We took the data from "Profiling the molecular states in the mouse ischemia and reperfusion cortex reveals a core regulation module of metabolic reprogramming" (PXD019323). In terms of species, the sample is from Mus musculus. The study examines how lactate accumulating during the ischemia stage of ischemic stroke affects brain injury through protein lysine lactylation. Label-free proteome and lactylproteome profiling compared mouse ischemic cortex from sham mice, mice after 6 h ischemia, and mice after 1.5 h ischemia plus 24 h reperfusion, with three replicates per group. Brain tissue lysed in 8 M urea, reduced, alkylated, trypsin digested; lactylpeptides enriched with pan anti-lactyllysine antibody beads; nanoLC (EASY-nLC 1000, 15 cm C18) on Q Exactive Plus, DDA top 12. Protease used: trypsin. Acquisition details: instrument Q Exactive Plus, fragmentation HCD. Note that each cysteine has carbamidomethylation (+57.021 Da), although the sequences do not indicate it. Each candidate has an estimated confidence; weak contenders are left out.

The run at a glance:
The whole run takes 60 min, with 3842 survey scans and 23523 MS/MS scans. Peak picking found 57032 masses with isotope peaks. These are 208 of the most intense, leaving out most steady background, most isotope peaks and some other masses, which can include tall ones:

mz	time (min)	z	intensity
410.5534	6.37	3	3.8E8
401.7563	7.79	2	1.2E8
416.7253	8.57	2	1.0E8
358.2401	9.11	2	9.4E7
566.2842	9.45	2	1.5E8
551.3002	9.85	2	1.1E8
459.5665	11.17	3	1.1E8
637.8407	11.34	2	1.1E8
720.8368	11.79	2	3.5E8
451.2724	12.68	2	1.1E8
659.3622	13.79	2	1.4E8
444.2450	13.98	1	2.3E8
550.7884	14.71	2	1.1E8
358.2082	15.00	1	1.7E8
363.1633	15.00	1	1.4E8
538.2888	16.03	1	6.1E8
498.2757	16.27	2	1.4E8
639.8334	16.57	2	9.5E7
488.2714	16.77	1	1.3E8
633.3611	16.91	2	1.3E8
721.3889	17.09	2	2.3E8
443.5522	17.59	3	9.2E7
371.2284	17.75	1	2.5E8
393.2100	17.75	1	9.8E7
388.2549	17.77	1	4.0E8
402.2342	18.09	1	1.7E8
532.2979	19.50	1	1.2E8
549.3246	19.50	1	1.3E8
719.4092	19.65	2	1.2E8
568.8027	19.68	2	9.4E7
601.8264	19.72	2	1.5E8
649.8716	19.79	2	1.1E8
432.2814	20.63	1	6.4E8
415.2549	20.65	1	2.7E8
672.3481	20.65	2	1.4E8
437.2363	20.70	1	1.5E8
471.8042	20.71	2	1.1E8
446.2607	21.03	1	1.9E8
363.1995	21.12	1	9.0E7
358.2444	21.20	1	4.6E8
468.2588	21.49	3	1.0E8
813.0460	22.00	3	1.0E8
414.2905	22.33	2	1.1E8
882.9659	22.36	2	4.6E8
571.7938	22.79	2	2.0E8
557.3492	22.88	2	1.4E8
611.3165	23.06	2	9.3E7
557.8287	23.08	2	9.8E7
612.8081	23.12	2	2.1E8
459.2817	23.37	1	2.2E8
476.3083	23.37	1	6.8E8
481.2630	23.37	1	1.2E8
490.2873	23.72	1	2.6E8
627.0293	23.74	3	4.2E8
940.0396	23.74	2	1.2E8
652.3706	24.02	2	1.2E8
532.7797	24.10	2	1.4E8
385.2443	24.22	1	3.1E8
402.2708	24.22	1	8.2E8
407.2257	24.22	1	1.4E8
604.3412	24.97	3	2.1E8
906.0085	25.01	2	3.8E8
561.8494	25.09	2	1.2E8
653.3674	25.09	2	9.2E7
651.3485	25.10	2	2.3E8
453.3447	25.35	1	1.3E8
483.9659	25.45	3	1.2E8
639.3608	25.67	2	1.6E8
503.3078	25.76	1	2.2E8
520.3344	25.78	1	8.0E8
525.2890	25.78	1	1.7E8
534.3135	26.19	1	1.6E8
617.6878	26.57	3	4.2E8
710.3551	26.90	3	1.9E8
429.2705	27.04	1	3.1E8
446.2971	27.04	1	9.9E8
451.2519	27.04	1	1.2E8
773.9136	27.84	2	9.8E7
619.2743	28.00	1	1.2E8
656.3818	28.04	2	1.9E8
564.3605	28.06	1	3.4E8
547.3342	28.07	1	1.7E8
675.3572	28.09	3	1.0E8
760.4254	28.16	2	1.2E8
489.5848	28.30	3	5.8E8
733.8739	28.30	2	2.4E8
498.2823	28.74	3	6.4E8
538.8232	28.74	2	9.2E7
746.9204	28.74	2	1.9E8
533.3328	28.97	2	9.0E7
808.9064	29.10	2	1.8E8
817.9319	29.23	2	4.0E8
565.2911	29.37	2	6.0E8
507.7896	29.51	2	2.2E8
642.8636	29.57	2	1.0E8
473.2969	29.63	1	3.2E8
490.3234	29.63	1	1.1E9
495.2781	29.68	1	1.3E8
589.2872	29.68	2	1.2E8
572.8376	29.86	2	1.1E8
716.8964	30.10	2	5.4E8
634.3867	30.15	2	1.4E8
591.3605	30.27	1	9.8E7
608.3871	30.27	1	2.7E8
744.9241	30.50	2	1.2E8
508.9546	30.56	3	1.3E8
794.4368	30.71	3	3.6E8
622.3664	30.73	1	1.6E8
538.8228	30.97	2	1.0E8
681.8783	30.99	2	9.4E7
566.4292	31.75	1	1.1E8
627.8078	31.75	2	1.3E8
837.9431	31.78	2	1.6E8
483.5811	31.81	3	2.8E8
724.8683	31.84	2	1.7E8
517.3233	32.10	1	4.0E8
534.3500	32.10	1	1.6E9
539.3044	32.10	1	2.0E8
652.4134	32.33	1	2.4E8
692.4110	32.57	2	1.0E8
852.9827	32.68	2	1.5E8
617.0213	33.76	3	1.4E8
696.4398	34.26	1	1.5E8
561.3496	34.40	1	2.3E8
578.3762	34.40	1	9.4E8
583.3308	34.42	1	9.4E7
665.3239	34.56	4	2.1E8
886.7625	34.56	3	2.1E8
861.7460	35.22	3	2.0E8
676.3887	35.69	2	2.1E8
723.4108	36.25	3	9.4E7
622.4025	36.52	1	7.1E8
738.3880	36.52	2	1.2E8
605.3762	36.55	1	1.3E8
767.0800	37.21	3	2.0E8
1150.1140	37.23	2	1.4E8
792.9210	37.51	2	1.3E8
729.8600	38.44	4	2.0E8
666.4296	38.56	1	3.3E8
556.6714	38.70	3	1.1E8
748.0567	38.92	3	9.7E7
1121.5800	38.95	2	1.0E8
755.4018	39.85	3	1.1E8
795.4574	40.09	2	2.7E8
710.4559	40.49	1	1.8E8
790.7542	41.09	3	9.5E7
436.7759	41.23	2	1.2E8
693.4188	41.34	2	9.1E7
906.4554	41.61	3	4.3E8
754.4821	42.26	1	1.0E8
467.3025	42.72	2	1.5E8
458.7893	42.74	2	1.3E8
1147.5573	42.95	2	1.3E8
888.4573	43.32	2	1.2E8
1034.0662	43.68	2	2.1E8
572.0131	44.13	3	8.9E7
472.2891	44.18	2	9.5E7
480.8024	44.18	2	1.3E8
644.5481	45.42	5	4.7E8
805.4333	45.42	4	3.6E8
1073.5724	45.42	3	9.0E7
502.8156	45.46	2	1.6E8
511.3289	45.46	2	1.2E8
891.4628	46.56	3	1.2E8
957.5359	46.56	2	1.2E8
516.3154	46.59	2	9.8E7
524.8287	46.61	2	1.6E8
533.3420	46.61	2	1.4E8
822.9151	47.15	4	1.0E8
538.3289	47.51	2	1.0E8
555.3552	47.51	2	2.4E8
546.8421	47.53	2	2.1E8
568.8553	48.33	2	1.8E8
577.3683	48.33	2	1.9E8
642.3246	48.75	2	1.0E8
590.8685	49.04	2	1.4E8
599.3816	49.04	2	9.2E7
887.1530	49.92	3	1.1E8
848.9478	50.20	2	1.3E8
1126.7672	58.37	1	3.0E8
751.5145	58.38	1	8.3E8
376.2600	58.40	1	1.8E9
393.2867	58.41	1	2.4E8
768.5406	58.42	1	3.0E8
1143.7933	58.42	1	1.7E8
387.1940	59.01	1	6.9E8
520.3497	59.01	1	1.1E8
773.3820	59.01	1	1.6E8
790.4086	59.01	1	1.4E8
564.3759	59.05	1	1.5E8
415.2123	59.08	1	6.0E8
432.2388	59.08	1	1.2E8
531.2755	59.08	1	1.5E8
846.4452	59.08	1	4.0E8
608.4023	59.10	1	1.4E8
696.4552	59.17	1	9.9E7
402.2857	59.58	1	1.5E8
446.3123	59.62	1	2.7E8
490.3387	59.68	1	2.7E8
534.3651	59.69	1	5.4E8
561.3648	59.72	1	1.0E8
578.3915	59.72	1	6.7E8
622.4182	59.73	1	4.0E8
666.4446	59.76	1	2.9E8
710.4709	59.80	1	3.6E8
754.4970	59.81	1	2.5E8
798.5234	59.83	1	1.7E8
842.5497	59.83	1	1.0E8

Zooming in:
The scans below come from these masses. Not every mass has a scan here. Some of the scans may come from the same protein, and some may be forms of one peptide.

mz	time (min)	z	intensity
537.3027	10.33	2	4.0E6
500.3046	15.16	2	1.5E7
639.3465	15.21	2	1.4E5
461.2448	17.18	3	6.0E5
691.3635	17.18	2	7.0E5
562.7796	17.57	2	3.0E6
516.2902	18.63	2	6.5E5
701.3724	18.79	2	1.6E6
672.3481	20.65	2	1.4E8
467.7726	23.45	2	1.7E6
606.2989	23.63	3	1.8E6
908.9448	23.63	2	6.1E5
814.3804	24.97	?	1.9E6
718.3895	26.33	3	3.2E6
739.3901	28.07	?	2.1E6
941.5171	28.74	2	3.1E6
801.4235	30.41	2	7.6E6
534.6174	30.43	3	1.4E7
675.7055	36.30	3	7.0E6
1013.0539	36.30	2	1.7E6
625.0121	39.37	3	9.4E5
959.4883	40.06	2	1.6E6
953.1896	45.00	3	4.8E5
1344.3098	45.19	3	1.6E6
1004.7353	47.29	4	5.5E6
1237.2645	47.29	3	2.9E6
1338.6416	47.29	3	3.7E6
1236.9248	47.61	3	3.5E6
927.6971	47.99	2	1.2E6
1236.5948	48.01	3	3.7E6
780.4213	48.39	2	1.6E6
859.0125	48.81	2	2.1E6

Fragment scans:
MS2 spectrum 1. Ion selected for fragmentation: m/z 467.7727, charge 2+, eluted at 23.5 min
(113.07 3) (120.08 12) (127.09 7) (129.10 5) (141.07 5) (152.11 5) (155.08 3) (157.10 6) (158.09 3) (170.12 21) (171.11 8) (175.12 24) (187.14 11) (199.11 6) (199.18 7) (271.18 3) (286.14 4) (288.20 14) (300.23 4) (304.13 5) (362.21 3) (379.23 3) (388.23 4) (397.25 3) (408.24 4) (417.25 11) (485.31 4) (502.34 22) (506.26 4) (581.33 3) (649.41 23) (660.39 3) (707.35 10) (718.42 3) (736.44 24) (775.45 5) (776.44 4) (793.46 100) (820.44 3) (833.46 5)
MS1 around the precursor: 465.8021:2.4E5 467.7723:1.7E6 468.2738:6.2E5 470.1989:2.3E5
Call: VGEFK(+86.04)LR (90%)
Protein: Protease 1 (P15636, Achromobacter lyticus), a common contaminant
Peak assignments: {"immonium F": 120.08, "a2": 129.10, "b2": 157.10, "y1-NH3": 158.09, "y1": 175.12, "y2-NH3": 271.18, "b3": 286.14, "y2": 288.20, "y3-NH3": 485.31, "y3": 502.34, "y4": 649.41}

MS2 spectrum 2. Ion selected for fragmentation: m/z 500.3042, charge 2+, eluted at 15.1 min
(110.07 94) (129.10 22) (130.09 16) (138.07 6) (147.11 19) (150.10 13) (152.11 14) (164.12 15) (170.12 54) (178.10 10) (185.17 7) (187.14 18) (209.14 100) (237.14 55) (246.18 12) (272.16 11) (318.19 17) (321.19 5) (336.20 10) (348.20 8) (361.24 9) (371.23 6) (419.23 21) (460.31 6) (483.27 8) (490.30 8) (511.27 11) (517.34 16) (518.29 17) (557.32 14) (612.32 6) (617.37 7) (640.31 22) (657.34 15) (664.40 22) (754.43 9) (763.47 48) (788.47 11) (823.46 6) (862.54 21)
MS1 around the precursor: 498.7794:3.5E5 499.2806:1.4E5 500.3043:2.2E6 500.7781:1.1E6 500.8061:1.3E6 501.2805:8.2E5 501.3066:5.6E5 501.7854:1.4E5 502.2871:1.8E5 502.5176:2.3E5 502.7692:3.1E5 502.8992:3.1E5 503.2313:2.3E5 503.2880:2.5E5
Call: HVVFGK(+86.04)VK (90%)
Protein: Peptidyl-prolyl cis-trans isomerase A (Ppia, P17742)
Peak assignments: {"immonium H": 110.07, "y1-H2O": 129.10, "y1-NH3": 130.09, "y1": 147.11, "a2": 209.14, "b2": 237.14, "y2": 246.18, "int. GK(+86.04)": 272.16, "b3-H2O": 318.19, "b3": 336.20, "int. GK(+86.04)V": 371.23, "int. FGK(+86.04)": 419.23, "y3": 460.31, "b4": 483.27, "y4": 517.34, "y5": 664.40, "b6": 754.43, "y6": 763.47, "y7": 862.54}

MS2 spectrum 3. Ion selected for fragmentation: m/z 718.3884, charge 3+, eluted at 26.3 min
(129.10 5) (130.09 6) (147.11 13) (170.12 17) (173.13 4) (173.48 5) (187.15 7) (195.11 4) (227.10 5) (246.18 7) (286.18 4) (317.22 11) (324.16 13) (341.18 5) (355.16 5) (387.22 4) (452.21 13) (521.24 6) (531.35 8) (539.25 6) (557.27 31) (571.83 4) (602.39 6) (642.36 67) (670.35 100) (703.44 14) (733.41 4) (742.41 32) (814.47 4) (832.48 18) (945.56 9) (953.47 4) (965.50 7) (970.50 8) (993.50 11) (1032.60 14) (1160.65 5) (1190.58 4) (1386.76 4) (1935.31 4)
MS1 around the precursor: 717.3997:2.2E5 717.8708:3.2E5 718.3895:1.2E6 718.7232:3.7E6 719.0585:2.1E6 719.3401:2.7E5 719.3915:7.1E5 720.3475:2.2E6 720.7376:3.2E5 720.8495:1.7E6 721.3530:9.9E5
Call: DREVGIPPEQSLETAK(+86.04)AVK (90%)
Protein: Actin-related protein 3 (Actr3, Q99JY9)
Peak assignments: {"y1-H2O": 129.10, "y1-NH3": 130.09, "y1": 147.11, "int. PP": 195.11, "int. PE": 227.10, "y2": 246.18, "int. AK(+86.04)": 286.18, "y3": 317.22, "int. PPE": 324.16, "int. PEQ": 355.16, "int. TAK(+86.04)": 387.22, "int. PPEQ": 452.21, "y4": 531.35, "int. PPEQS": 539.25, "b5": 557.27, "y10-H2O 2+": 571.83, "y5": 602.39, "a6": 642.36, "b6": 670.35, "y6": 703.44, "y13-H2O 2+": 733.41, "y13 2+": 742.41, "y7-H2O": 814.47, "y7": 832.48, "y8": 945.56, "a9": 965.50, "b9": 993.50, "y9": 1032.60, "y10": 1160.65, "b11-H2O": 1190.58, "y12": 1386.76}

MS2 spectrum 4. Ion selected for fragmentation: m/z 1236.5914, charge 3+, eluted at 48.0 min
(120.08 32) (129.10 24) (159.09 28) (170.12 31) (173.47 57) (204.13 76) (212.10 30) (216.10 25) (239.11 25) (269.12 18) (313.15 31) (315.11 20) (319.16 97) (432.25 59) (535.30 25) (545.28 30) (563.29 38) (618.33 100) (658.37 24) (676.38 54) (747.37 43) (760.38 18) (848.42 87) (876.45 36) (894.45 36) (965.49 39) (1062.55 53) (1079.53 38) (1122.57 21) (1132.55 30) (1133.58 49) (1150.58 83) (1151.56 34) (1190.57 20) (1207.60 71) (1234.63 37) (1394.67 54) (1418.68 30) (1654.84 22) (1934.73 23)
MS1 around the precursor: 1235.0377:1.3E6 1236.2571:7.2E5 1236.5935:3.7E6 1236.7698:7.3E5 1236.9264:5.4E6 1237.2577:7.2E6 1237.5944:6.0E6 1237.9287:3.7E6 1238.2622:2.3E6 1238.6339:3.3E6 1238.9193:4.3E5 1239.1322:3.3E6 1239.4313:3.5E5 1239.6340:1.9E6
Call: HTGPGILSMANAGPNTN(+0.98)GSQFFICTAK(+86.04)TEWLDGK (80%); or HTGPGILSMANAGPNTNGSQ(+0.98)FFICTAK(+86.04)TEWLDGK (5%); or none of these (15%)
Protein: Peptidyl-prolyl cis-trans isomerase A (Ppia, P17742)
Peak assignments, assuming the first: {"immonium F": 120.08, "y1-H2O": 129.10, "immonium W": 159.09, "y2": 204.13, "int. PN": 212.10, "int. NT": 216.10, "b2": 239.11, "int. GPN": 269.12, "int. PNT": 313.15, "y3": 319.16, "y4": 432.25, "a6": 535.30, "b6-H2O": 545.28, "b6": 563.29, "y5": 618.33, "b7-H2O": 658.37, "b7": 676.38, "y6": 747.37, "b16 2+": 760.38, "y7": 848.42, "b9-H2O": 876.45, "b9": 894.45, "b10": 965.49, "y8": 1062.55, "b11": 1079.53, "b12-H2O": 1132.55, "y9": 1133.58, "b12": 1150.58, "b13-NH3": 1190.57, "b13": 1207.60, "y10": 1234.63, "y11": 1394.67, "b15": 1418.68, "y13": 1654.84}

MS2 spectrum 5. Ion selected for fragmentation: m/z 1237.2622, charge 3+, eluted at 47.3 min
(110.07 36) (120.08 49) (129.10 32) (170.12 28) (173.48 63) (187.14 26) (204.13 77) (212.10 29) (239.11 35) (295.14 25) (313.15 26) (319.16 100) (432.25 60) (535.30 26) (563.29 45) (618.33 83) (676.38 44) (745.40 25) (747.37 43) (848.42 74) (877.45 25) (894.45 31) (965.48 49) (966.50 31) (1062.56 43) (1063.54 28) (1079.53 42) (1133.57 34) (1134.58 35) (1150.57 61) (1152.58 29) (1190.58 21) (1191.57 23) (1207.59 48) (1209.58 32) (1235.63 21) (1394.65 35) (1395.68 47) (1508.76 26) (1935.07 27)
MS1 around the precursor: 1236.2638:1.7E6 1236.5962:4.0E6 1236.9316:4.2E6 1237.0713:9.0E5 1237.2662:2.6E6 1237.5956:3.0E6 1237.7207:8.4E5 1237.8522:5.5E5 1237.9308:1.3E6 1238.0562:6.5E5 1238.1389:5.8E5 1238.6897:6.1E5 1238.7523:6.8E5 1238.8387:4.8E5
Call: HTGPGILSMANAGP(+15.99)NTNGSQFFICTAK(+72.02)TEWLDGK isolated at M+1 (40%); or none of these (60%)
Protein: Peptidyl-prolyl cis-trans isomerase A (Ppia, P17742), if the peptide is right
Peak assignments: {"immonium H": 110.07, "immonium F": 120.08, "y1-H2O": 129.10, "y2": 204.13, "int. GPG": 212.10, "b2": 239.11, "int. FF": 295.14, "int. TGPG": 313.15, "y3": 319.16, "y4": 432.25, "a6": 535.30, "b6": 563.29, "y5": 618.33, "b7": 676.38, "b8-H2O": 745.40, "y6": 747.37, "y7": 848.42, "b9": 894.45, "b10": 965.48, "b11": 1079.53, "b12": 1150.57, "b13": 1207.59}

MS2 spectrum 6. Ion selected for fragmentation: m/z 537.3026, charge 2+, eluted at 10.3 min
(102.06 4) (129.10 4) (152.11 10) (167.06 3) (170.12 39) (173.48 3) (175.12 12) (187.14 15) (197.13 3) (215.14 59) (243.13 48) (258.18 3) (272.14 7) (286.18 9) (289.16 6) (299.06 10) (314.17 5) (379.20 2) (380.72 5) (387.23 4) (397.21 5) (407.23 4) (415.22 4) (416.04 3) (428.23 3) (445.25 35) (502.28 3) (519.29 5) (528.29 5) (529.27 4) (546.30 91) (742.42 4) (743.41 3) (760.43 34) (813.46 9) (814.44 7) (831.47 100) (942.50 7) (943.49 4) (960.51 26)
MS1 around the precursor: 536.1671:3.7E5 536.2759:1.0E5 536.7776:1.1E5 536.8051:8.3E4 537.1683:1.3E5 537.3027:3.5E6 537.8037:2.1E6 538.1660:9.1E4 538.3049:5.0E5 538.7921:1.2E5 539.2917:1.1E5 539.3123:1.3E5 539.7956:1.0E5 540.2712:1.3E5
Call: LEAK(+86.04)TGVNR (90%)
Protein: Receptor expression-enhancing protein (Reep5, G3X8R0)
Peak assignments: {"immonium E": 102.06, "y1": 175.12, "a2": 215.14, "b2": 243.13, "y2-NH3": 272.14, "a3": 286.18, "y2": 289.16, "b3": 314.17, "y6 2+": 380.72, "int. AK(+86.04)T": 387.23, "int. EAK(+86.04)-H2O": 397.21, "y7-H2O 2+": 407.23, "int. EAK(+86.04)": 415.22, "y4-NH3": 428.23, "y4": 445.25, "y5-NH3": 529.27, "y5": 546.30, "y6-H2O": 742.42, "y6-NH3": 743.41, "y6": 760.43, "y7-H2O": 813.46, "y7-NH3": 814.44, "y7": 831.47, "y8-H2O": 942.50, "y8-NH3": 943.49, "y8": 960.51}

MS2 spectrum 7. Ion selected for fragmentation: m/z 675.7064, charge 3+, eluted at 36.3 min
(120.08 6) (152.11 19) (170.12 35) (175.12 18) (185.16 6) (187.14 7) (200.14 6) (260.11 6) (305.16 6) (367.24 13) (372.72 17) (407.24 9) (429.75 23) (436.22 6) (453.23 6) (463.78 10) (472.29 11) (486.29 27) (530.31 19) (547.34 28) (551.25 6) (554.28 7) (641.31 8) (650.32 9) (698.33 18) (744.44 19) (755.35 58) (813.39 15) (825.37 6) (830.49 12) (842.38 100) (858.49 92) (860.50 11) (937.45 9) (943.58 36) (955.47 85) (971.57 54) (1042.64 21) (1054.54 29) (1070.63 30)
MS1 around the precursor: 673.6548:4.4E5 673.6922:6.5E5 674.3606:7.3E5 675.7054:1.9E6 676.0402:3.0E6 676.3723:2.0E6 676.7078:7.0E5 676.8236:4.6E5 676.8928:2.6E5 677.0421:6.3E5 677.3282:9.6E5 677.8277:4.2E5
Call: RPLYK(+86.04)NIVLSGGSTMFR (90%)
Protein: Actin-related protein 3 (Actr3, Q99JY9)
Peak assignments: {"immonium F": 120.08, "y1": 175.12, "y2-NH3": 305.16, "b3": 367.24, "b5 2+": 372.72, "b6 2+": 429.75, "y3": 453.23, "b7 2+": 486.29, "b4": 530.31, "y4": 554.28, "y5": 641.31, "y6": 698.33, "b5": 744.44, "y7": 755.35, "y8-NH3": 825.37, "a6": 830.49, "y8": 842.38, "b6": 858.49, "y9-H2O": 937.45, "a7": 943.58, "y9": 955.47, "b7": 971.57, "y10": 1054.54, "b8": 1070.63}

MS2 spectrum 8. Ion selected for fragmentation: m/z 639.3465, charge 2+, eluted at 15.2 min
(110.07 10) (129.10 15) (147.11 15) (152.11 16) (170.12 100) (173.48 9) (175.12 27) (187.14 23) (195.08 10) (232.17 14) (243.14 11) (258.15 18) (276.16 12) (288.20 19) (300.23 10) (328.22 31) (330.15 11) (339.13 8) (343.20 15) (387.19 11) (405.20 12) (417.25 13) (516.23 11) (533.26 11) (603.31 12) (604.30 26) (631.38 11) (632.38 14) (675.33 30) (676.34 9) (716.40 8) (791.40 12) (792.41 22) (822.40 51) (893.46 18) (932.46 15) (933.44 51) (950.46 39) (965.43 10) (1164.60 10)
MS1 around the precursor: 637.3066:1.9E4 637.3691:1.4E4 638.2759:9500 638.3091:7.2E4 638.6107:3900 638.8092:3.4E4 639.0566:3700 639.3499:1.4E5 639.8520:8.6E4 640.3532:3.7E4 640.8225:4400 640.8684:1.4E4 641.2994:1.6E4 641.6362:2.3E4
Call: IK(+86.04)QFAAQEEK (90%)
Protein: STE20-like serine/threonine-protein kinase (Slk, O54988)
Peak assignments: {"y1-H2O": 129.10, "y1": 147.11, "y2-H2O": 258.15, "y2": 276.16, "a2": 300.23, "b2": 328.22, "int. K(+86.04)Q": 343.20, "y3-H2O": 387.19, "y3": 405.20, "y4-NH3": 516.23, "y4": 533.26, "y5": 604.30, "y6": 675.33, "y7": 822.40, "y8-H2O": 932.46, "y8-NH3": 933.44, "y8": 950.46, "y9": 1164.60}

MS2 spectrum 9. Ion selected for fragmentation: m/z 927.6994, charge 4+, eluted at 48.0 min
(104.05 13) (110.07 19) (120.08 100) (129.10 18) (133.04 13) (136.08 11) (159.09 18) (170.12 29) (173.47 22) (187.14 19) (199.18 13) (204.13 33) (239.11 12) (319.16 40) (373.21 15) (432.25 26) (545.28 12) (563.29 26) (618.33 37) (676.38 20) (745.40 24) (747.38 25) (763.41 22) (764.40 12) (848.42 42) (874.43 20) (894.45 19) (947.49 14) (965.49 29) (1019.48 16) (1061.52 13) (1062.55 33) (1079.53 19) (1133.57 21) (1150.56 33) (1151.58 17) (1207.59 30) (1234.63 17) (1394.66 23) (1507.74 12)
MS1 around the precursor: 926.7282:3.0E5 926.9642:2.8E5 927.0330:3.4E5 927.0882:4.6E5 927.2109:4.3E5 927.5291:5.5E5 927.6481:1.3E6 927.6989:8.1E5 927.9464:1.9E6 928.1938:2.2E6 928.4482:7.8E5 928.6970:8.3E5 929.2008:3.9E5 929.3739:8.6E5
Call: HTGPGILSMANAGPNTNGSQFFICTAK(+86.04)TEWLDGK isolated at M+1 (80%); or HTGPGILSMANAGPNTN(+0.98)GSQFFICTAK(+86.04)TEWLDGK (10%); or none of these (10%)
Protein: Peptidyl-prolyl cis-trans isomerase A (Ppia, P17742)
Peak assignments, assuming the first: {"immonium M": 104.05, "immonium H": 110.07, "immonium F": 120.08, "y1-H2O": 129.10, "immonium C(cam)": 133.04, "immonium W": 159.09, "y2": 204.13, "b2": 239.11, "y3": 319.16, "b8-H2O 2+": 373.21, "b6-H2O": 545.28, "b6": 563.29, "y5": 618.33, "b7": 676.38, "b8-H2O": 745.40, "y6": 747.38, "b8": 763.41, "y7": 848.42, "b9": 894.45, "b10": 965.49, "b11-H2O": 1061.52, "y8": 1062.55, "b11": 1079.53, "y9": 1133.57, "b12": 1150.56, "b13": 1207.59, "y10": 1234.63, "y11": 1394.66, "y12": 1507.74}

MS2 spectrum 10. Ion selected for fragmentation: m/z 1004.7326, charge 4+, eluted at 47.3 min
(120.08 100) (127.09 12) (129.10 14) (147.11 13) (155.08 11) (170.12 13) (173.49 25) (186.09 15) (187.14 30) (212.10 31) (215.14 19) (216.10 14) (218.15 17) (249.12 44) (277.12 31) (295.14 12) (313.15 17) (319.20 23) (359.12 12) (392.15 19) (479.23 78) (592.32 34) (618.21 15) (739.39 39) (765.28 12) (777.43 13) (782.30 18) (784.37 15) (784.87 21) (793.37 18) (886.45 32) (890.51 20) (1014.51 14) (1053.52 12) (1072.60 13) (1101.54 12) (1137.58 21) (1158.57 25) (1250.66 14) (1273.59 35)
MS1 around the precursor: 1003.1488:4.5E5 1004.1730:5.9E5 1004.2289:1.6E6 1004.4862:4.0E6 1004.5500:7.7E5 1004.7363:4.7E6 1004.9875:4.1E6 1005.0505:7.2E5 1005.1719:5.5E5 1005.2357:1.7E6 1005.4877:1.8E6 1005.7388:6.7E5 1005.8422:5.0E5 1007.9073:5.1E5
Call: FEDENFILK(+72.02)HTGPGILSM(+15.99)ANAGPNTN(+0.98)GSQFFICTAK (40%); or none of these (60%)
Protein: Peptidyl-prolyl cis-trans isomerase A (Ppia, P17742), if the peptide is right
Peak assignments: {"immonium F": 120.08, "int. GP-CO": 127.09, "y1-H2O": 129.10, "y1": 147.11, "int. GP": 155.08, "int. AN": 186.09, "int. PN": 212.10, "int. NT": 216.10, "y2": 218.15, "a2": 249.12, "b2": 277.12, "int. PNT-H2O": 295.14, "int. PNT": 313.15, "y3": 319.20, "int. DEN": 359.12, "b3": 392.15, "y4": 479.23, "y5": 592.32, "b5-NH3": 618.21, "y6": 739.39, "b6-NH3": 765.28, "b6": 782.30, "y14-H2O 2+": 784.37, "y14-NH3 2+": 784.87, "y14 2+": 793.37, "y7": 886.45, "y8": 1014.51, "y9": 1101.54, "y10": 1158.57, "y11": 1273.59}

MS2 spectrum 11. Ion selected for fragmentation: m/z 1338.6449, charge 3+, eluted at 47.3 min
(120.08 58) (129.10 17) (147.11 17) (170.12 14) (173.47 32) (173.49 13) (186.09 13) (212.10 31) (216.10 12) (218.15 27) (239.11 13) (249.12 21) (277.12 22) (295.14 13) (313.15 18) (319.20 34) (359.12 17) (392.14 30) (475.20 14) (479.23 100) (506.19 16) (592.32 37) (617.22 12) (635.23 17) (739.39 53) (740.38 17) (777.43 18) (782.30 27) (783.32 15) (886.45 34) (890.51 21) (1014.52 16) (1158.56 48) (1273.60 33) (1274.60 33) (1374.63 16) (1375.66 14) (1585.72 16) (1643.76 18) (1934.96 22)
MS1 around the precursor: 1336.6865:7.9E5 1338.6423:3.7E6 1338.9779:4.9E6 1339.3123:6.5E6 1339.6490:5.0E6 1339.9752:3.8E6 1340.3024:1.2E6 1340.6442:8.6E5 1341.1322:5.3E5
Call: FEDENFILK(+86.04)HTGPGILSMANAGPNTN(+0.98)GSQFFICTAK (40%); or none of these (60%)
Protein: Peptidyl-prolyl cis-trans isomerase A (Ppia, P17742), if the peptide is right
Peak assignments: {"immonium F": 120.08, "y1-H2O": 129.10, "y1": 147.11, "int. AN": 186.09, "int. PN": 212.10, "int. NT": 216.10, "y2": 218.15, "int. HT": 239.11, "a2": 249.12, "b2": 277.12, "int. FF": 295.14, "int. PNT": 313.15, "y3": 319.20, "int. DEN": 359.12, "b3": 392.14, "y4": 479.23, "y5": 592.32, "b5-H2O": 617.22, "b5": 635.23, "y6": 739.39, "b6": 782.30, "y7": 886.45, "y8": 1014.52, "y10": 1158.56, "y11": 1273.60, "y11 13C": 1274.60, "y12": 1374.63, "y14": 1585.72}

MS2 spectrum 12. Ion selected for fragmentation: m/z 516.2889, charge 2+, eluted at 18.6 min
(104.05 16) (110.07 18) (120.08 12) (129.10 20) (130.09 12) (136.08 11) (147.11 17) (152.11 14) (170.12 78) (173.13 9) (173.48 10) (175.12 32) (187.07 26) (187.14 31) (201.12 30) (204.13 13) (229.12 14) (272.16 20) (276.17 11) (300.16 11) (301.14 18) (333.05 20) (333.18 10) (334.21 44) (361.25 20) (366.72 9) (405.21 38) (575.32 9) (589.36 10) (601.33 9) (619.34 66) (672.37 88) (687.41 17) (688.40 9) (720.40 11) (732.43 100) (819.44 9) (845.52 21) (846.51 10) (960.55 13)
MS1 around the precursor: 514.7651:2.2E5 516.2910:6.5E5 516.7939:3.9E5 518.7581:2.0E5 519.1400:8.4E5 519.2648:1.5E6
Call: ADLLK(+86.04)TER (90%)
Protein: Citron Rho-interacting kinase (Cit, P49025)
Peak assignments: {"y1": 175.12, "b2": 187.07, "a3": 272.16, "b3": 300.16, "y5 2+": 366.72, "y3": 405.21, "y4-H2O": 601.33, "y4": 619.34, "y5": 732.43, "y6": 845.52}

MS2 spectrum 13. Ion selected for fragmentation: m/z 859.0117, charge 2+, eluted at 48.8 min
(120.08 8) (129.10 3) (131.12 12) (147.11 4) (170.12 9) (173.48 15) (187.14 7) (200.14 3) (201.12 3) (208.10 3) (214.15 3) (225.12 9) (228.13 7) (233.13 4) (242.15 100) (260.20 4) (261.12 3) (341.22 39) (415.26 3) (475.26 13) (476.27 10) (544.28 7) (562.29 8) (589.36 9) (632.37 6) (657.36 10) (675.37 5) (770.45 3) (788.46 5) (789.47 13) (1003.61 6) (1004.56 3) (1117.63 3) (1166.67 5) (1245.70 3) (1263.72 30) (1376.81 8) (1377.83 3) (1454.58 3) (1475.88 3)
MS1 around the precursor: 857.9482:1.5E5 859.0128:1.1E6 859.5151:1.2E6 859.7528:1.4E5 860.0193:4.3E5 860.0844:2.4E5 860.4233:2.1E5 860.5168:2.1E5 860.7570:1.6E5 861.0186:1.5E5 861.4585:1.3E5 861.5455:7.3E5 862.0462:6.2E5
Call: IQVLPYK(+86.04)SILSELK (90%)
Protein: Xaa-Pro aminopeptidase 1 (Xpnpep1, Q6P1B1)
Peak assignments: {"y1-H2O": 129.10, "y1": 147.11, "int. QV-CO": 200.14, "int. SI": 201.12, "a2": 214.15, "b2-NH3": 225.12, "int. QV": 228.13, "int. PY-CO": 233.13, "b2": 242.15, "y2": 260.20, "int. PY": 261.12, "b3": 341.22, "int. K(+86.04)SI": 415.26, "int. PYK(+86.04)": 475.26, "y4": 476.27, "int. PYK(+86.04)S": 562.29, "y5": 589.36, "y10 2+": 632.37, "int. PYK(+86.04)SI": 675.37, "int. PYK(+86.04)SIL": 788.46, "y7": 789.47, "y8": 1003.61, "y9": 1166.67, "y10-H2O": 1245.70, "y10": 1263.72, "y11": 1376.81, "y12": 1475.88}

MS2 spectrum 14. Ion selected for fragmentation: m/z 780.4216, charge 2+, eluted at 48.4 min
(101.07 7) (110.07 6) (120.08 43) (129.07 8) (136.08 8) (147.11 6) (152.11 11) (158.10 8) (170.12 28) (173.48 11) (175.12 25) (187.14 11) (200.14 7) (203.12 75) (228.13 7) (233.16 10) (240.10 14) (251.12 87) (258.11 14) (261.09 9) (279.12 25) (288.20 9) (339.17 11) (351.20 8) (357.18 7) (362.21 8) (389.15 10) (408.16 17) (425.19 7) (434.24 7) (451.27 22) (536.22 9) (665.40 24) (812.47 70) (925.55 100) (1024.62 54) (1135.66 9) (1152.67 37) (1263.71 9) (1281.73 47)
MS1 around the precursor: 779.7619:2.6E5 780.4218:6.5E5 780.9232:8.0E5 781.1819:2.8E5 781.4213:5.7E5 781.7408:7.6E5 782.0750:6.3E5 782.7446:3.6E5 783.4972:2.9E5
Call: FMEQVIFK(+86.04)YLR (90%)
Protein: Actin-related protein 3 (Actr3, Q99JY9)
Peak assignments: {"immonium Q": 101.07, "immonium F": 120.08, "immonium Y": 136.08, "y1-NH3": 158.10, "y1": 175.12, "int. QV-CO": 200.14, "int. QV": 228.13, "int. EQ-H2O": 240.10, "a2": 251.12, "int. EQ": 258.11, "int. ME": 261.09, "b2": 279.12, "y2": 288.20, "int. EQV-H2O": 339.17, "int. EQV": 357.18, "int. FK(+86.04)": 362.21, "int. MEQ": 389.15, "b3": 408.16, "y3-NH3": 434.24, "y3": 451.27, "b4": 536.22, "y4": 665.40, "y5": 812.47, "y6": 925.55, "y7": 1024.62, "y8-NH3": 1135.66, "y8": 1152.67, "y9-H2O": 1263.71, "y9": 1281.73}

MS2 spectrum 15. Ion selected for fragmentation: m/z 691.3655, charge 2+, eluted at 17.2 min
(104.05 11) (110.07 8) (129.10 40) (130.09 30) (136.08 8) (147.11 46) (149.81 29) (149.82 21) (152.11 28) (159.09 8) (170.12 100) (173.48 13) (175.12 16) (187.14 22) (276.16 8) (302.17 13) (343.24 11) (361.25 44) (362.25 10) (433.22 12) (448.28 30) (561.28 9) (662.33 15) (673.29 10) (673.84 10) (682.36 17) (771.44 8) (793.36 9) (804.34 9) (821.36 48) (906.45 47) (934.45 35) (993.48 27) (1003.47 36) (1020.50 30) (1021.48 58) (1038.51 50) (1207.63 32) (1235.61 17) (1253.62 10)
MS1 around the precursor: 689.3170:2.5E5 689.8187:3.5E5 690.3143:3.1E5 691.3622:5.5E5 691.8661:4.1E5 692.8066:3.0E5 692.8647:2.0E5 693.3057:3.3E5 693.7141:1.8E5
Call: RFEQEMLSK(+86.04)K (90%)
Protein: STE20-like serine/threonine-protein kinase (Slk, O54988)
Peak assignments: {"immonium M": 104.05, "y1-H2O": 129.10, "y1-NH3": 130.09, "y1": 147.11, "int. SK(+86.04)": 302.17, "y2-H2O": 343.24, "y2": 361.25, "b3": 433.22, "y3": 448.28, "b4": 561.28, "b5-NH3": 673.29, "precursor-H2O 2+": 682.36, "b6-NH3": 804.34, "b6": 821.36, "a7": 906.45, "b7": 934.45, "a8": 993.48, "b8-H2O": 1003.47, "b8": 1021.48, "a9": 1207.63, "b9": 1235.61}

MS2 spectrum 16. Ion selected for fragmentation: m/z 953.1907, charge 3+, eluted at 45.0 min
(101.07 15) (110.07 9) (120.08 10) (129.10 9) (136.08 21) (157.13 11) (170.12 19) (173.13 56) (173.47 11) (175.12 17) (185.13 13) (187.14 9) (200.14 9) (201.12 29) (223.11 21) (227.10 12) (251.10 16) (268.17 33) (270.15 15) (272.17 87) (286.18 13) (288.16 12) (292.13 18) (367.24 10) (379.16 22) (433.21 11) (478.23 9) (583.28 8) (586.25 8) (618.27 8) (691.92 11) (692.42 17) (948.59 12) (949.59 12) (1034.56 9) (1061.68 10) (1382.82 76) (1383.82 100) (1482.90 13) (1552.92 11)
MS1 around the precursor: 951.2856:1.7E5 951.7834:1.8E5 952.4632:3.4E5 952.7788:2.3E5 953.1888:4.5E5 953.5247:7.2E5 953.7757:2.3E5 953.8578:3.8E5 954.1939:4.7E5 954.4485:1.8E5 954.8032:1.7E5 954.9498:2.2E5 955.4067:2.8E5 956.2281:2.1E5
Call: TVSYQVIGEDNVAVPSHLYK(+86.04)VILAR (25%); or none of these (75%)
Protein: Nuclease EXOG, mitochondrial (Exog, Q8C163), if the peptide is right
Peak assignments: {"immonium Q": 101.07, "immonium H": 110.07, "immonium Y": 136.08, "a2": 173.13, "y1": 175.12, "b2": 201.12, "int. AVP": 268.17, "b3-H2O": 270.15, "b3": 288.16, "int. VAVP": 367.24, "int. SYQ": 379.16, "b4-H2O": 433.21, "int. VSYQ": 478.23, "y11 2+": 691.92, "y11 2+ 13C": 692.42, "y7": 948.59, "y7 13C": 949.59, "y8": 1061.68, "y11": 1382.82, "y11 13C": 1383.82, "y13": 1552.92}

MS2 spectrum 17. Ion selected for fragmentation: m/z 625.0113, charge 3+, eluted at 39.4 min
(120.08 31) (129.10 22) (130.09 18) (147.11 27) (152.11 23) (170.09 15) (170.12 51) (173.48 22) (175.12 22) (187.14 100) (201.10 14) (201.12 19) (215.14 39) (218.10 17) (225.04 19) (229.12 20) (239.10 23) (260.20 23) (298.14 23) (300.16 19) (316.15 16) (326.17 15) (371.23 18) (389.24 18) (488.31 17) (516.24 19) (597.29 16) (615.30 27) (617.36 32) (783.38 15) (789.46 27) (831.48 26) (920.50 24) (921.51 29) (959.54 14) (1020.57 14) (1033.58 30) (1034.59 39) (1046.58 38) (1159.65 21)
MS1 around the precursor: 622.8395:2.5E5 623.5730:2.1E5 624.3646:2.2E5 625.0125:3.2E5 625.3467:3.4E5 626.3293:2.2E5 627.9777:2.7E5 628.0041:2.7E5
Call: VSEVEAVLSQK(+86.04)EVELK (90%)
Protein: Citron Rho-interacting kinase (Cit, P49025)
Peak assignments: {"y1-H2O": 129.10, "y1-NH3": 130.09, "y1": 147.11, "y2": 260.20, "b3-H2O": 298.14, "int. VEA": 300.16, "b3": 316.15, "y3-H2O": 371.23, "y3": 389.24, "y4": 488.31, "b6-H2O": 597.29, "b6": 615.30, "y5": 617.36, "y6": 831.48, "y7": 959.54, "y8": 1046.58, "y9": 1159.65}

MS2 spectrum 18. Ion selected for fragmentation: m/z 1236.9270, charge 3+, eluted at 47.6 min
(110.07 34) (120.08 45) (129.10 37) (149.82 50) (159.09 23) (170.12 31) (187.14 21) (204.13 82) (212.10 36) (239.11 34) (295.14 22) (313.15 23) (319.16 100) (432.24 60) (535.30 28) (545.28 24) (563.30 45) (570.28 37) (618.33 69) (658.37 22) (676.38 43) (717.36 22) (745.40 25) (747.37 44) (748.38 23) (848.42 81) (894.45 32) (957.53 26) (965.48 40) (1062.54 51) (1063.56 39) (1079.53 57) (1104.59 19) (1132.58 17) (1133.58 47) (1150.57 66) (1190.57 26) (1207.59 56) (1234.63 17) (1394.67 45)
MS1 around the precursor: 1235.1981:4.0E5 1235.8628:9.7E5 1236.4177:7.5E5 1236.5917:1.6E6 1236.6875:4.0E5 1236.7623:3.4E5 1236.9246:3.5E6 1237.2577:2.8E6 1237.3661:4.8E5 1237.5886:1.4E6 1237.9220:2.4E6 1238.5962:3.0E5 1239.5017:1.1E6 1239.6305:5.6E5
Call: HTGPGILSMANAGPNTN(+0.98)GSQFFICTAK(+86.04)TEWLDGK isolated at M+1 (70%); or HTGPGILSMANAGPN(+0.98)TNGSQFFICTAK(+86.04)TEWLDGK isolated at M+1 (10%); or none of these (20%)
Protein: Peptidyl-prolyl cis-trans isomerase A (Ppia, P17742)
Peak assignments, assuming the first: {"immonium H": 110.07, "immonium F": 120.08, "y1-H2O": 129.10, "immonium W": 159.09, "y2": 204.13, "int. PN": 212.10, "b2": 239.11, "int. FF": 295.14, "int. PNT": 313.15, "y3": 319.16, "y4": 432.24, "a6": 535.30, "b6-H2O": 545.28, "b6": 563.30, "y5": 618.33, "b7-H2O": 658.37, "b7": 676.38, "b8-H2O": 745.40, "y6": 747.37, "y7": 848.42, "b9": 894.45, "b10": 965.48, "y8": 1062.54, "b11": 1079.53, "b12-H2O": 1132.58, "y9": 1133.58, "b12": 1150.57, "b13-NH3": 1190.57, "b13": 1207.59, "y10": 1234.63, "y11": 1394.67}

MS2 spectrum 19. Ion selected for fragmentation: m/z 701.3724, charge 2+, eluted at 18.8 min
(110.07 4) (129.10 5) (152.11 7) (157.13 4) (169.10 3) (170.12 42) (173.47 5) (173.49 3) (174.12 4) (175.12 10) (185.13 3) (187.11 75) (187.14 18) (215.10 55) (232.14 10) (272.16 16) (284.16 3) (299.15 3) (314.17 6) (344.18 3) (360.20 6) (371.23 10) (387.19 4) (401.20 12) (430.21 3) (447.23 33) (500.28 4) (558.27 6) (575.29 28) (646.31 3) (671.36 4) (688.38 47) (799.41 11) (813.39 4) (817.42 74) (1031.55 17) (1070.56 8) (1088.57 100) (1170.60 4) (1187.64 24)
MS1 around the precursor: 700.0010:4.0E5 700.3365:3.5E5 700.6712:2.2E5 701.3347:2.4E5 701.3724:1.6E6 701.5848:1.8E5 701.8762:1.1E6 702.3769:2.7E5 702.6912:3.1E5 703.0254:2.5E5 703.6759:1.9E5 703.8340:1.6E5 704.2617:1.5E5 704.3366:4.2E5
Call: DVVGK(+86.04)ELQSQGR (90%)
Protein: Xaa-Pro aminopeptidase 1 (Xpnpep1, Q6P1B1)
Peak assignments: {"y1": 175.12, "a2": 187.11, "b2": 215.10, "y2": 232.14, "int. GK(+86.04)": 272.16, "b3": 314.17, "int. K(+86.04)E": 344.18, "y3": 360.20, "int. GK(+86.04)E": 401.20, "y4-NH3": 430.21, "y4": 447.23, "y5-NH3": 558.27, "y5": 575.29, "y6-NH3": 671.36, "y6": 688.38, "y7-H2O": 799.41, "y7": 817.42, "y8": 1031.55, "y9-H2O": 1070.56, "y9": 1088.57, "b10": 1170.60, "y10": 1187.64}

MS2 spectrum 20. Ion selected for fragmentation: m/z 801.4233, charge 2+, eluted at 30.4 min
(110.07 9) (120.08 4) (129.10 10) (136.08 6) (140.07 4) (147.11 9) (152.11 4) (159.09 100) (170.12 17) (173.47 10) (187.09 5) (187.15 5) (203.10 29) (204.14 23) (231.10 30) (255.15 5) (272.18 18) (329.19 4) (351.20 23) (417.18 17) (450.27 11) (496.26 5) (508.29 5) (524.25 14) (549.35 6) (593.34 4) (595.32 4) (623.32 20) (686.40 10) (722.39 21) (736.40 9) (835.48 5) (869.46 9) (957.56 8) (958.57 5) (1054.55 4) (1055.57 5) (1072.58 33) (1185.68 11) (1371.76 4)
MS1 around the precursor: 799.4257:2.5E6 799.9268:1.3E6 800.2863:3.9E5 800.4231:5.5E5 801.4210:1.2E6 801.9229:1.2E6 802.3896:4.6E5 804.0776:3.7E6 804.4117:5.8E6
Call: TEWLDGK(+86.04)HVVFGK (90%)
Protein: Peptidyl-prolyl cis-trans isomerase A (Ppia, P17742)
Peak assignments: {"immonium H": 110.07, "immonium F": 120.08, "y1-H2O": 129.10, "y1": 147.11, "immonium W": 159.09, "a2": 203.10, "y2": 204.14, "b2": 231.10, "y3": 351.20, "b3": 417.18, "y4": 450.27, "int. GK(+86.04)HV": 508.29, "int. DGK(+86.04)H": 524.25, "y5": 549.35, "y10 2+": 593.34, "y6": 686.40, "y8": 957.56, "y9-H2O": 1054.55, "y9-NH3": 1055.57, "y9": 1072.58, "y10": 1185.68, "y11": 1371.76}

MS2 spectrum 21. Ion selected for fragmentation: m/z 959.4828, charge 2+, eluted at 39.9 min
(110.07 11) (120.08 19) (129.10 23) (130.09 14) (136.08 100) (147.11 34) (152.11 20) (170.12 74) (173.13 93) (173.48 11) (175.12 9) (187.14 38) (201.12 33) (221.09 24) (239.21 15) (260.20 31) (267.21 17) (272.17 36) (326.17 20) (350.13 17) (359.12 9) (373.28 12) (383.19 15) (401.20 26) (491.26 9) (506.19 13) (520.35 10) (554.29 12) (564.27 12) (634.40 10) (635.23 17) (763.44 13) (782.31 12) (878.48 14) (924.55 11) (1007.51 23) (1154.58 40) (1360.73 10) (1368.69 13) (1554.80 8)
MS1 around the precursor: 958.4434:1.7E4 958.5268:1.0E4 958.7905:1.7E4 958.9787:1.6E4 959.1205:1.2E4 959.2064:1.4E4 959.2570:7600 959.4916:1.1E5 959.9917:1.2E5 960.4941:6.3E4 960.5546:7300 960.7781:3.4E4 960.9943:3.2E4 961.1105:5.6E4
Call: SIYGEK(+86.04)FEDENFILK (90%)
Protein: Peptidyl-prolyl cis-trans isomerase A (Ppia, P17742)
Peak assignments: {"immonium F": 120.08, "y1-H2O": 129.10, "y1-NH3": 130.09, "immonium Y": 136.08, "y1": 147.11, "a2": 173.13, "b2": 201.12, "int. YG": 221.09, "y2": 260.20, "int. YGE": 350.13, "int. DEN": 359.12, "y3": 373.28, "int. GEK(+86.04)": 401.20, "int. DENF": 506.19, "y4": 520.35, "int. YGEK(+86.04)": 564.27, "y5": 634.40, "y6": 763.44, "y7": 878.48, "y8": 1007.51, "y9": 1154.58, "y10": 1368.69, "y12": 1554.80}

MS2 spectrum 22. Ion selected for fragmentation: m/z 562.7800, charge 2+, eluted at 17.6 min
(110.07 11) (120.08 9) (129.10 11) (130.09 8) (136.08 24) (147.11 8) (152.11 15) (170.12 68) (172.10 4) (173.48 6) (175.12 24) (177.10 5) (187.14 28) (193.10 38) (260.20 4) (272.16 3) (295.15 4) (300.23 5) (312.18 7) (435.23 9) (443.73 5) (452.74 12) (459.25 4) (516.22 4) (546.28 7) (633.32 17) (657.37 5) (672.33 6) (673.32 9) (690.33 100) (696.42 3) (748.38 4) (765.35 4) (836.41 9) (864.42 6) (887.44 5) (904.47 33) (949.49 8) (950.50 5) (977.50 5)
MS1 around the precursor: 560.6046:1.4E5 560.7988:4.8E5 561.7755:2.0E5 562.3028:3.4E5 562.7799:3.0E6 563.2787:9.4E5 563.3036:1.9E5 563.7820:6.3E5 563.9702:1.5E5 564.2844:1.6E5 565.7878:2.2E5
Call: GYK(+86.04)GSSFHR (90%)
Protein: Peptidyl-prolyl cis-trans isomerase A (Ppia, P17742)
Peak assignments: {"immonium H": 110.07, "immonium F": 120.08, "immonium Y": 136.08, "y1": 175.12, "a2": 193.10, "y2-NH3": 295.15, "y2": 312.18, "b3": 435.23, "y7-H2O 2+": 443.73, "y7 2+": 452.74, "y3": 459.25, "y4": 546.28, "y5": 633.32, "y6-H2O": 672.33, "y6": 690.33, "y7-NH3": 887.44, "y7": 904.47}

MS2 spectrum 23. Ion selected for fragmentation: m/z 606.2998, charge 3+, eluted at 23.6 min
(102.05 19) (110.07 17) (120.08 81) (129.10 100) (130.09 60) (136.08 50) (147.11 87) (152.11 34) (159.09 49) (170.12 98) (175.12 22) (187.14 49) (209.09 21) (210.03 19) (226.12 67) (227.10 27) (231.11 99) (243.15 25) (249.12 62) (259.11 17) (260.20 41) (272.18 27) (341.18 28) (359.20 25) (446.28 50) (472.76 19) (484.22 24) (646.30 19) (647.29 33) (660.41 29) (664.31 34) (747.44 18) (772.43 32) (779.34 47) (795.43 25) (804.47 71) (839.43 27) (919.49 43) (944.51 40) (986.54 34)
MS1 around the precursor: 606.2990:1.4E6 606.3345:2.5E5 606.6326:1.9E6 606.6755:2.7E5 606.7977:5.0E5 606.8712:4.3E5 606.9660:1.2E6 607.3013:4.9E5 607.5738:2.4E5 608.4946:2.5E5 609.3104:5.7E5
Call: EFNKYDTDGSK(+86.04)WIK (90%)
Protein: Actin-related protein 3 (Actr3, Q99JY9)
Peak assignments: {"a1": 102.05, "immonium F": 120.08, "y1-H2O": 129.10, "y1-NH3": 130.09, "immonium Y": 136.08, "y1": 147.11, "immonium W": 159.09, "int. NK": 243.15, "a2": 249.12, "b2-H2O": 259.11, "y2": 260.20, "int. GSK(+86.04)-H2O": 341.18, "int. GSK(+86.04)": 359.20, "y3": 446.28, "y4": 660.41, "b5-H2O": 664.31, "y5": 747.44, "y6": 804.47, "y7": 919.49}

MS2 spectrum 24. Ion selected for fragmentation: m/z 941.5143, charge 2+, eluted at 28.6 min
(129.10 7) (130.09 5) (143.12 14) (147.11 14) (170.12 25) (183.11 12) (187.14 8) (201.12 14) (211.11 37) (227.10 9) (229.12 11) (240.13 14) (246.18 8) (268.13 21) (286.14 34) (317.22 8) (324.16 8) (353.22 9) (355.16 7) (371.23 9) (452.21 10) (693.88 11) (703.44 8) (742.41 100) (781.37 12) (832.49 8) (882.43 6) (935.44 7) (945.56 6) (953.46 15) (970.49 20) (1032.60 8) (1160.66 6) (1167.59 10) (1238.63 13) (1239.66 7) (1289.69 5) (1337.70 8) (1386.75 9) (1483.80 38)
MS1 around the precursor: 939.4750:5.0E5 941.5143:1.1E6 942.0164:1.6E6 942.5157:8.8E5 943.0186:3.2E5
Relative to scan 3, this peptide measures about 271.13 Da lighter. Shared peaks include that scan's y3, y6, y7, y8, y9, y10, y12 and y13 2+. Shifted by that mass: scan 3's b5 to 286.14 (b3 here).
Call: EVGIPPEQSLETAK(+86.04)AVK (85%); or none of these (15%)
Protein: Actin-related protein 3 (Actr3, Q99JY9)
Peak assignments: {"y1-H2O": 129.10, "y1-NH3": 130.09, "y1": 147.11, "a2": 201.12, "b2-H2O": 211.11, "int. PE": 227.10, "b2": 229.12, "y2": 246.18, "b3-H2O": 268.13, "b3": 286.14, "y3": 317.22, "int. PPE": 324.16, "int. PEQ": 355.16, "int. PPEQ": 452.21, "y12 2+": 693.88, "y6": 703.44, "y13 2+": 742.41, "y7": 832.49, "y8": 945.56, "y9": 1032.60, "y10": 1160.66, "y11": 1289.69, "y12": 1386.75, "y13": 1483.80}

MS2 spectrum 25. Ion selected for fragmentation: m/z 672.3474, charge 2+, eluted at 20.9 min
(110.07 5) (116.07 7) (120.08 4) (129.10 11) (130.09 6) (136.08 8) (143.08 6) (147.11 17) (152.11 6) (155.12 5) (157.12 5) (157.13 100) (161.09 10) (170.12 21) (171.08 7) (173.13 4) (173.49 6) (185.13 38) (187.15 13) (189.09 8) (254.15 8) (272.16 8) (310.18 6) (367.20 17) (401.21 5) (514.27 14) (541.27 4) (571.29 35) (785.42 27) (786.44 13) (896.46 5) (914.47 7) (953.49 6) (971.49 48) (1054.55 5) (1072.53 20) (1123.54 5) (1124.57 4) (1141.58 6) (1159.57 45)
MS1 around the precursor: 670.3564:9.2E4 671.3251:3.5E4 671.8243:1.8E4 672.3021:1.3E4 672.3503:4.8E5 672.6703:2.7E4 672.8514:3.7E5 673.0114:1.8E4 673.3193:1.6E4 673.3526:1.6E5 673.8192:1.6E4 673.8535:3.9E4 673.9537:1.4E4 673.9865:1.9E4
Call: ALSTGEK(+86.04)GFGYK (90%)
Protein: Peptidyl-prolyl cis-trans isomerase A (Ppia, P17742)
Peak assignments: {"immonium F": 120.08, "y1-H2O": 129.10, "y1-NH3": 130.09, "immonium Y": 136.08, "y1": 147.11, "a2": 157.13, "int. ST-CO": 161.09, "int. ST-H2O": 171.08, "b2": 185.13, "int. ST": 189.09, "b3-H2O": 254.15, "b3": 272.16, "y2": 310.18, "y3": 367.20, "y4": 514.27, "y5": 571.29, "y6": 785.42, "y7-H2O": 896.46, "y7": 914.47, "y8": 971.49, "y9": 1072.53, "y10": 1159.57}

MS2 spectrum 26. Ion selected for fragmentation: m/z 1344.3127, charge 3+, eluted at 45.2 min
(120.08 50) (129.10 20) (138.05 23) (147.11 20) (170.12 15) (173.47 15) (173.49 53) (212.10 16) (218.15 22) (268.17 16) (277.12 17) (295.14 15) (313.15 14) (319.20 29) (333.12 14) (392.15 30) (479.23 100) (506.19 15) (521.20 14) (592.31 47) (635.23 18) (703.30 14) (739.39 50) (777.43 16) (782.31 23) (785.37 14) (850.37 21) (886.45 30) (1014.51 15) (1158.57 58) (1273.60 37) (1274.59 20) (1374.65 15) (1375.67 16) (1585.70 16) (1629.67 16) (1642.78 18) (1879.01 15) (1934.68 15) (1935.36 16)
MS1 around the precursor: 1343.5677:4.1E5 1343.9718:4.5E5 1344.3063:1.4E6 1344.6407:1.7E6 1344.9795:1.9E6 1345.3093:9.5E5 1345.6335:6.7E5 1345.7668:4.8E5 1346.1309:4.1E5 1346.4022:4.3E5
Call: FEDENFILK(+86.04)HTGPGILSM(+15.99)ANAGPNTN(+0.98)GSQFFICTAK isolated at M+1 (40%); or none of these (60%)
Protein: Peptidyl-prolyl cis-trans isomerase A (Ppia, P17742), if the peptide is right
Peak assignments: {"immonium F": 120.08, "y1-H2O": 129.10, "y1": 147.11, "int. PN": 212.10, "y2": 218.15, "int. PGI": 268.17, "b2": 277.12, "int. FF": 295.14, "int. PNT": 313.15, "y3": 319.20, "int. M(+15.99)AN": 333.12, "b3": 392.15, "y4": 479.23, "int. DENF": 506.19, "b4": 521.20, "y5": 592.31, "b5": 635.23, "y6": 739.39, "b6": 782.31, "y7": 886.45, "y8": 1014.51, "y10": 1158.57, "y11": 1273.60, "y12": 1374.65, "y14": 1585.70, "y15": 1642.78}

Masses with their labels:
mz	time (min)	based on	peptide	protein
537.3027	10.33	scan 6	LEAK(+86.04)TGVNR	Reep5
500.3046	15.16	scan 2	HVVFGK(+86.04)VK	Ppia
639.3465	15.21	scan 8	IK(+86.04)QFAAQEEK	Slk
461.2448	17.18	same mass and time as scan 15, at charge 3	RFEQEMLSK(+86.04)K	Slk
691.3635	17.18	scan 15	RFEQEMLSK(+86.04)K	Slk
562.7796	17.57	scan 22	GYK(+86.04)GSSFHR	Ppia
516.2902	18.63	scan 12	ADLLK(+86.04)TER	Cit
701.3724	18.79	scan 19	DVVGK(+86.04)ELQSQGR	Xpnpep1
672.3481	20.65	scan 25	ALSTGEK(+86.04)GFGYK	Ppia
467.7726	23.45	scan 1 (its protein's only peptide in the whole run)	VGEFK(+86.04)LR	Protease 1 (P15636) of Achromobacter lyticus, a contaminant (rests on one peptide)
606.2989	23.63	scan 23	EFNKYDTDGSK(+86.04)WIK	Actr3
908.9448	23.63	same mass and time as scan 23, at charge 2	EFNKYDTDGSK(+86.04)WIK	Actr3
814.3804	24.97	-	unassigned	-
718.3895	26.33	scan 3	DREVGIPPEQSLETAK(+86.04)AVK	Actr3
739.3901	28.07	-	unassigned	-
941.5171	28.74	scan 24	EVGIPPEQSLETAK(+86.04)AVK	Actr3
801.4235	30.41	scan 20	TEWLDGK(+86.04)HVVFGK	Ppia
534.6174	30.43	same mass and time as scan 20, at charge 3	TEWLDGK(+86.04)HVVFGK	Ppia
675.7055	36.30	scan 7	RPLYK(+86.04)NIVLSGGSTMFR	Actr3
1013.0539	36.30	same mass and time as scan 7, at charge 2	RPLYK(+86.04)NIVLSGGSTMFR	Actr3
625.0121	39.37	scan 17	VSEVEAVLSQK(+86.04)EVELK	Cit
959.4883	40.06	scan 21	SIYGEK(+86.04)FEDENFILK	Ppia
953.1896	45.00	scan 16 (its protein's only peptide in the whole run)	TVSYQVIGEDNVAVPSHLYK(+86.04)VILAR (only a guess)	Exog, if the peptide is right (rests on one peptide)
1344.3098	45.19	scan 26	FEDENFILK(+86.04)HTGPGILSM(+15.99)ANAGPNTN(+0.98)GSQFFICTAK isolated at M+1 (only a guess)	Ppia, if the peptide is right
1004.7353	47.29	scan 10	FEDENFILK(+72.02)HTGPGILSM(+15.99)ANAGPNTN(+0.98)GSQFFICTAK (only a guess)	Ppia, if the peptide is right
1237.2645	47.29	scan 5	HTGPGILSMANAGP(+15.99)NTNGSQFFICTAK(+72.02)TEWLDGK isolated at M+1 (only a guess)	Ppia, if the peptide is right
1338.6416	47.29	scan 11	FEDENFILK(+86.04)HTGPGILSMANAGPNTN(+0.98)GSQFFICTAK (only a guess)	Ppia, if the peptide is right
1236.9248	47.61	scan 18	HTGPGILSMANAGPNTN(+0.98)GSQFFICTAK(+86.04)TEWLDGK isolated at M+1 (uncertain)	Ppia
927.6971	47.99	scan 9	HTGPGILSMANAGPNTNGSQFFICTAK(+86.04)TEWLDGK isolated at M+1 (uncertain)	Ppia
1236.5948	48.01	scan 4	HTGPGILSMANAGPNTN(+0.98)GSQFFICTAK(+86.04)TEWLDGK (uncertain)	Ppia
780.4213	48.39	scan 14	FMEQVIFK(+86.04)YLR	Actr3
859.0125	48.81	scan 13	IQVLPYK(+86.04)SILSELK	Xpnpep1

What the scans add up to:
- Scans 2, 4, 9, 18, 20, 21, 22 and 25: 6 peptides of Peptidyl-prolyl cis-trans isomerase A (Ppia, P17742). These scans cover residues 38-55 and 77-133 of its 164 residues. Scans 5, 10, 11 and 26 may belong here too.
- Scans 3, 7, 14, 23 and 24: 5 peptides of Actin-related protein 3 (Actr3, Q99JY9). These scans cover residues 92-102, 210-228, 241-254 and 313-329 of its 418 residues.
- Scans 8 and 15: 2 peptides of STE20-like serine/threonine-protein kinase (Slk, O54988). These scans cover residues 860-869 and 1103-1112 of its 1233 residues.
- Scans 12 and 17: 2 peptides of Citron Rho-interacting kinase (Cit, P49025). These scans cover residues 478-493 and 1225-1232 of its 2055 residues.
- Scans 13 and 19: 2 peptides of Xaa-Pro aminopeptidase 1 (Xpnpep1, Q6P1B1). These scans cover residues 263-276 and 594-605 of its 623 residues.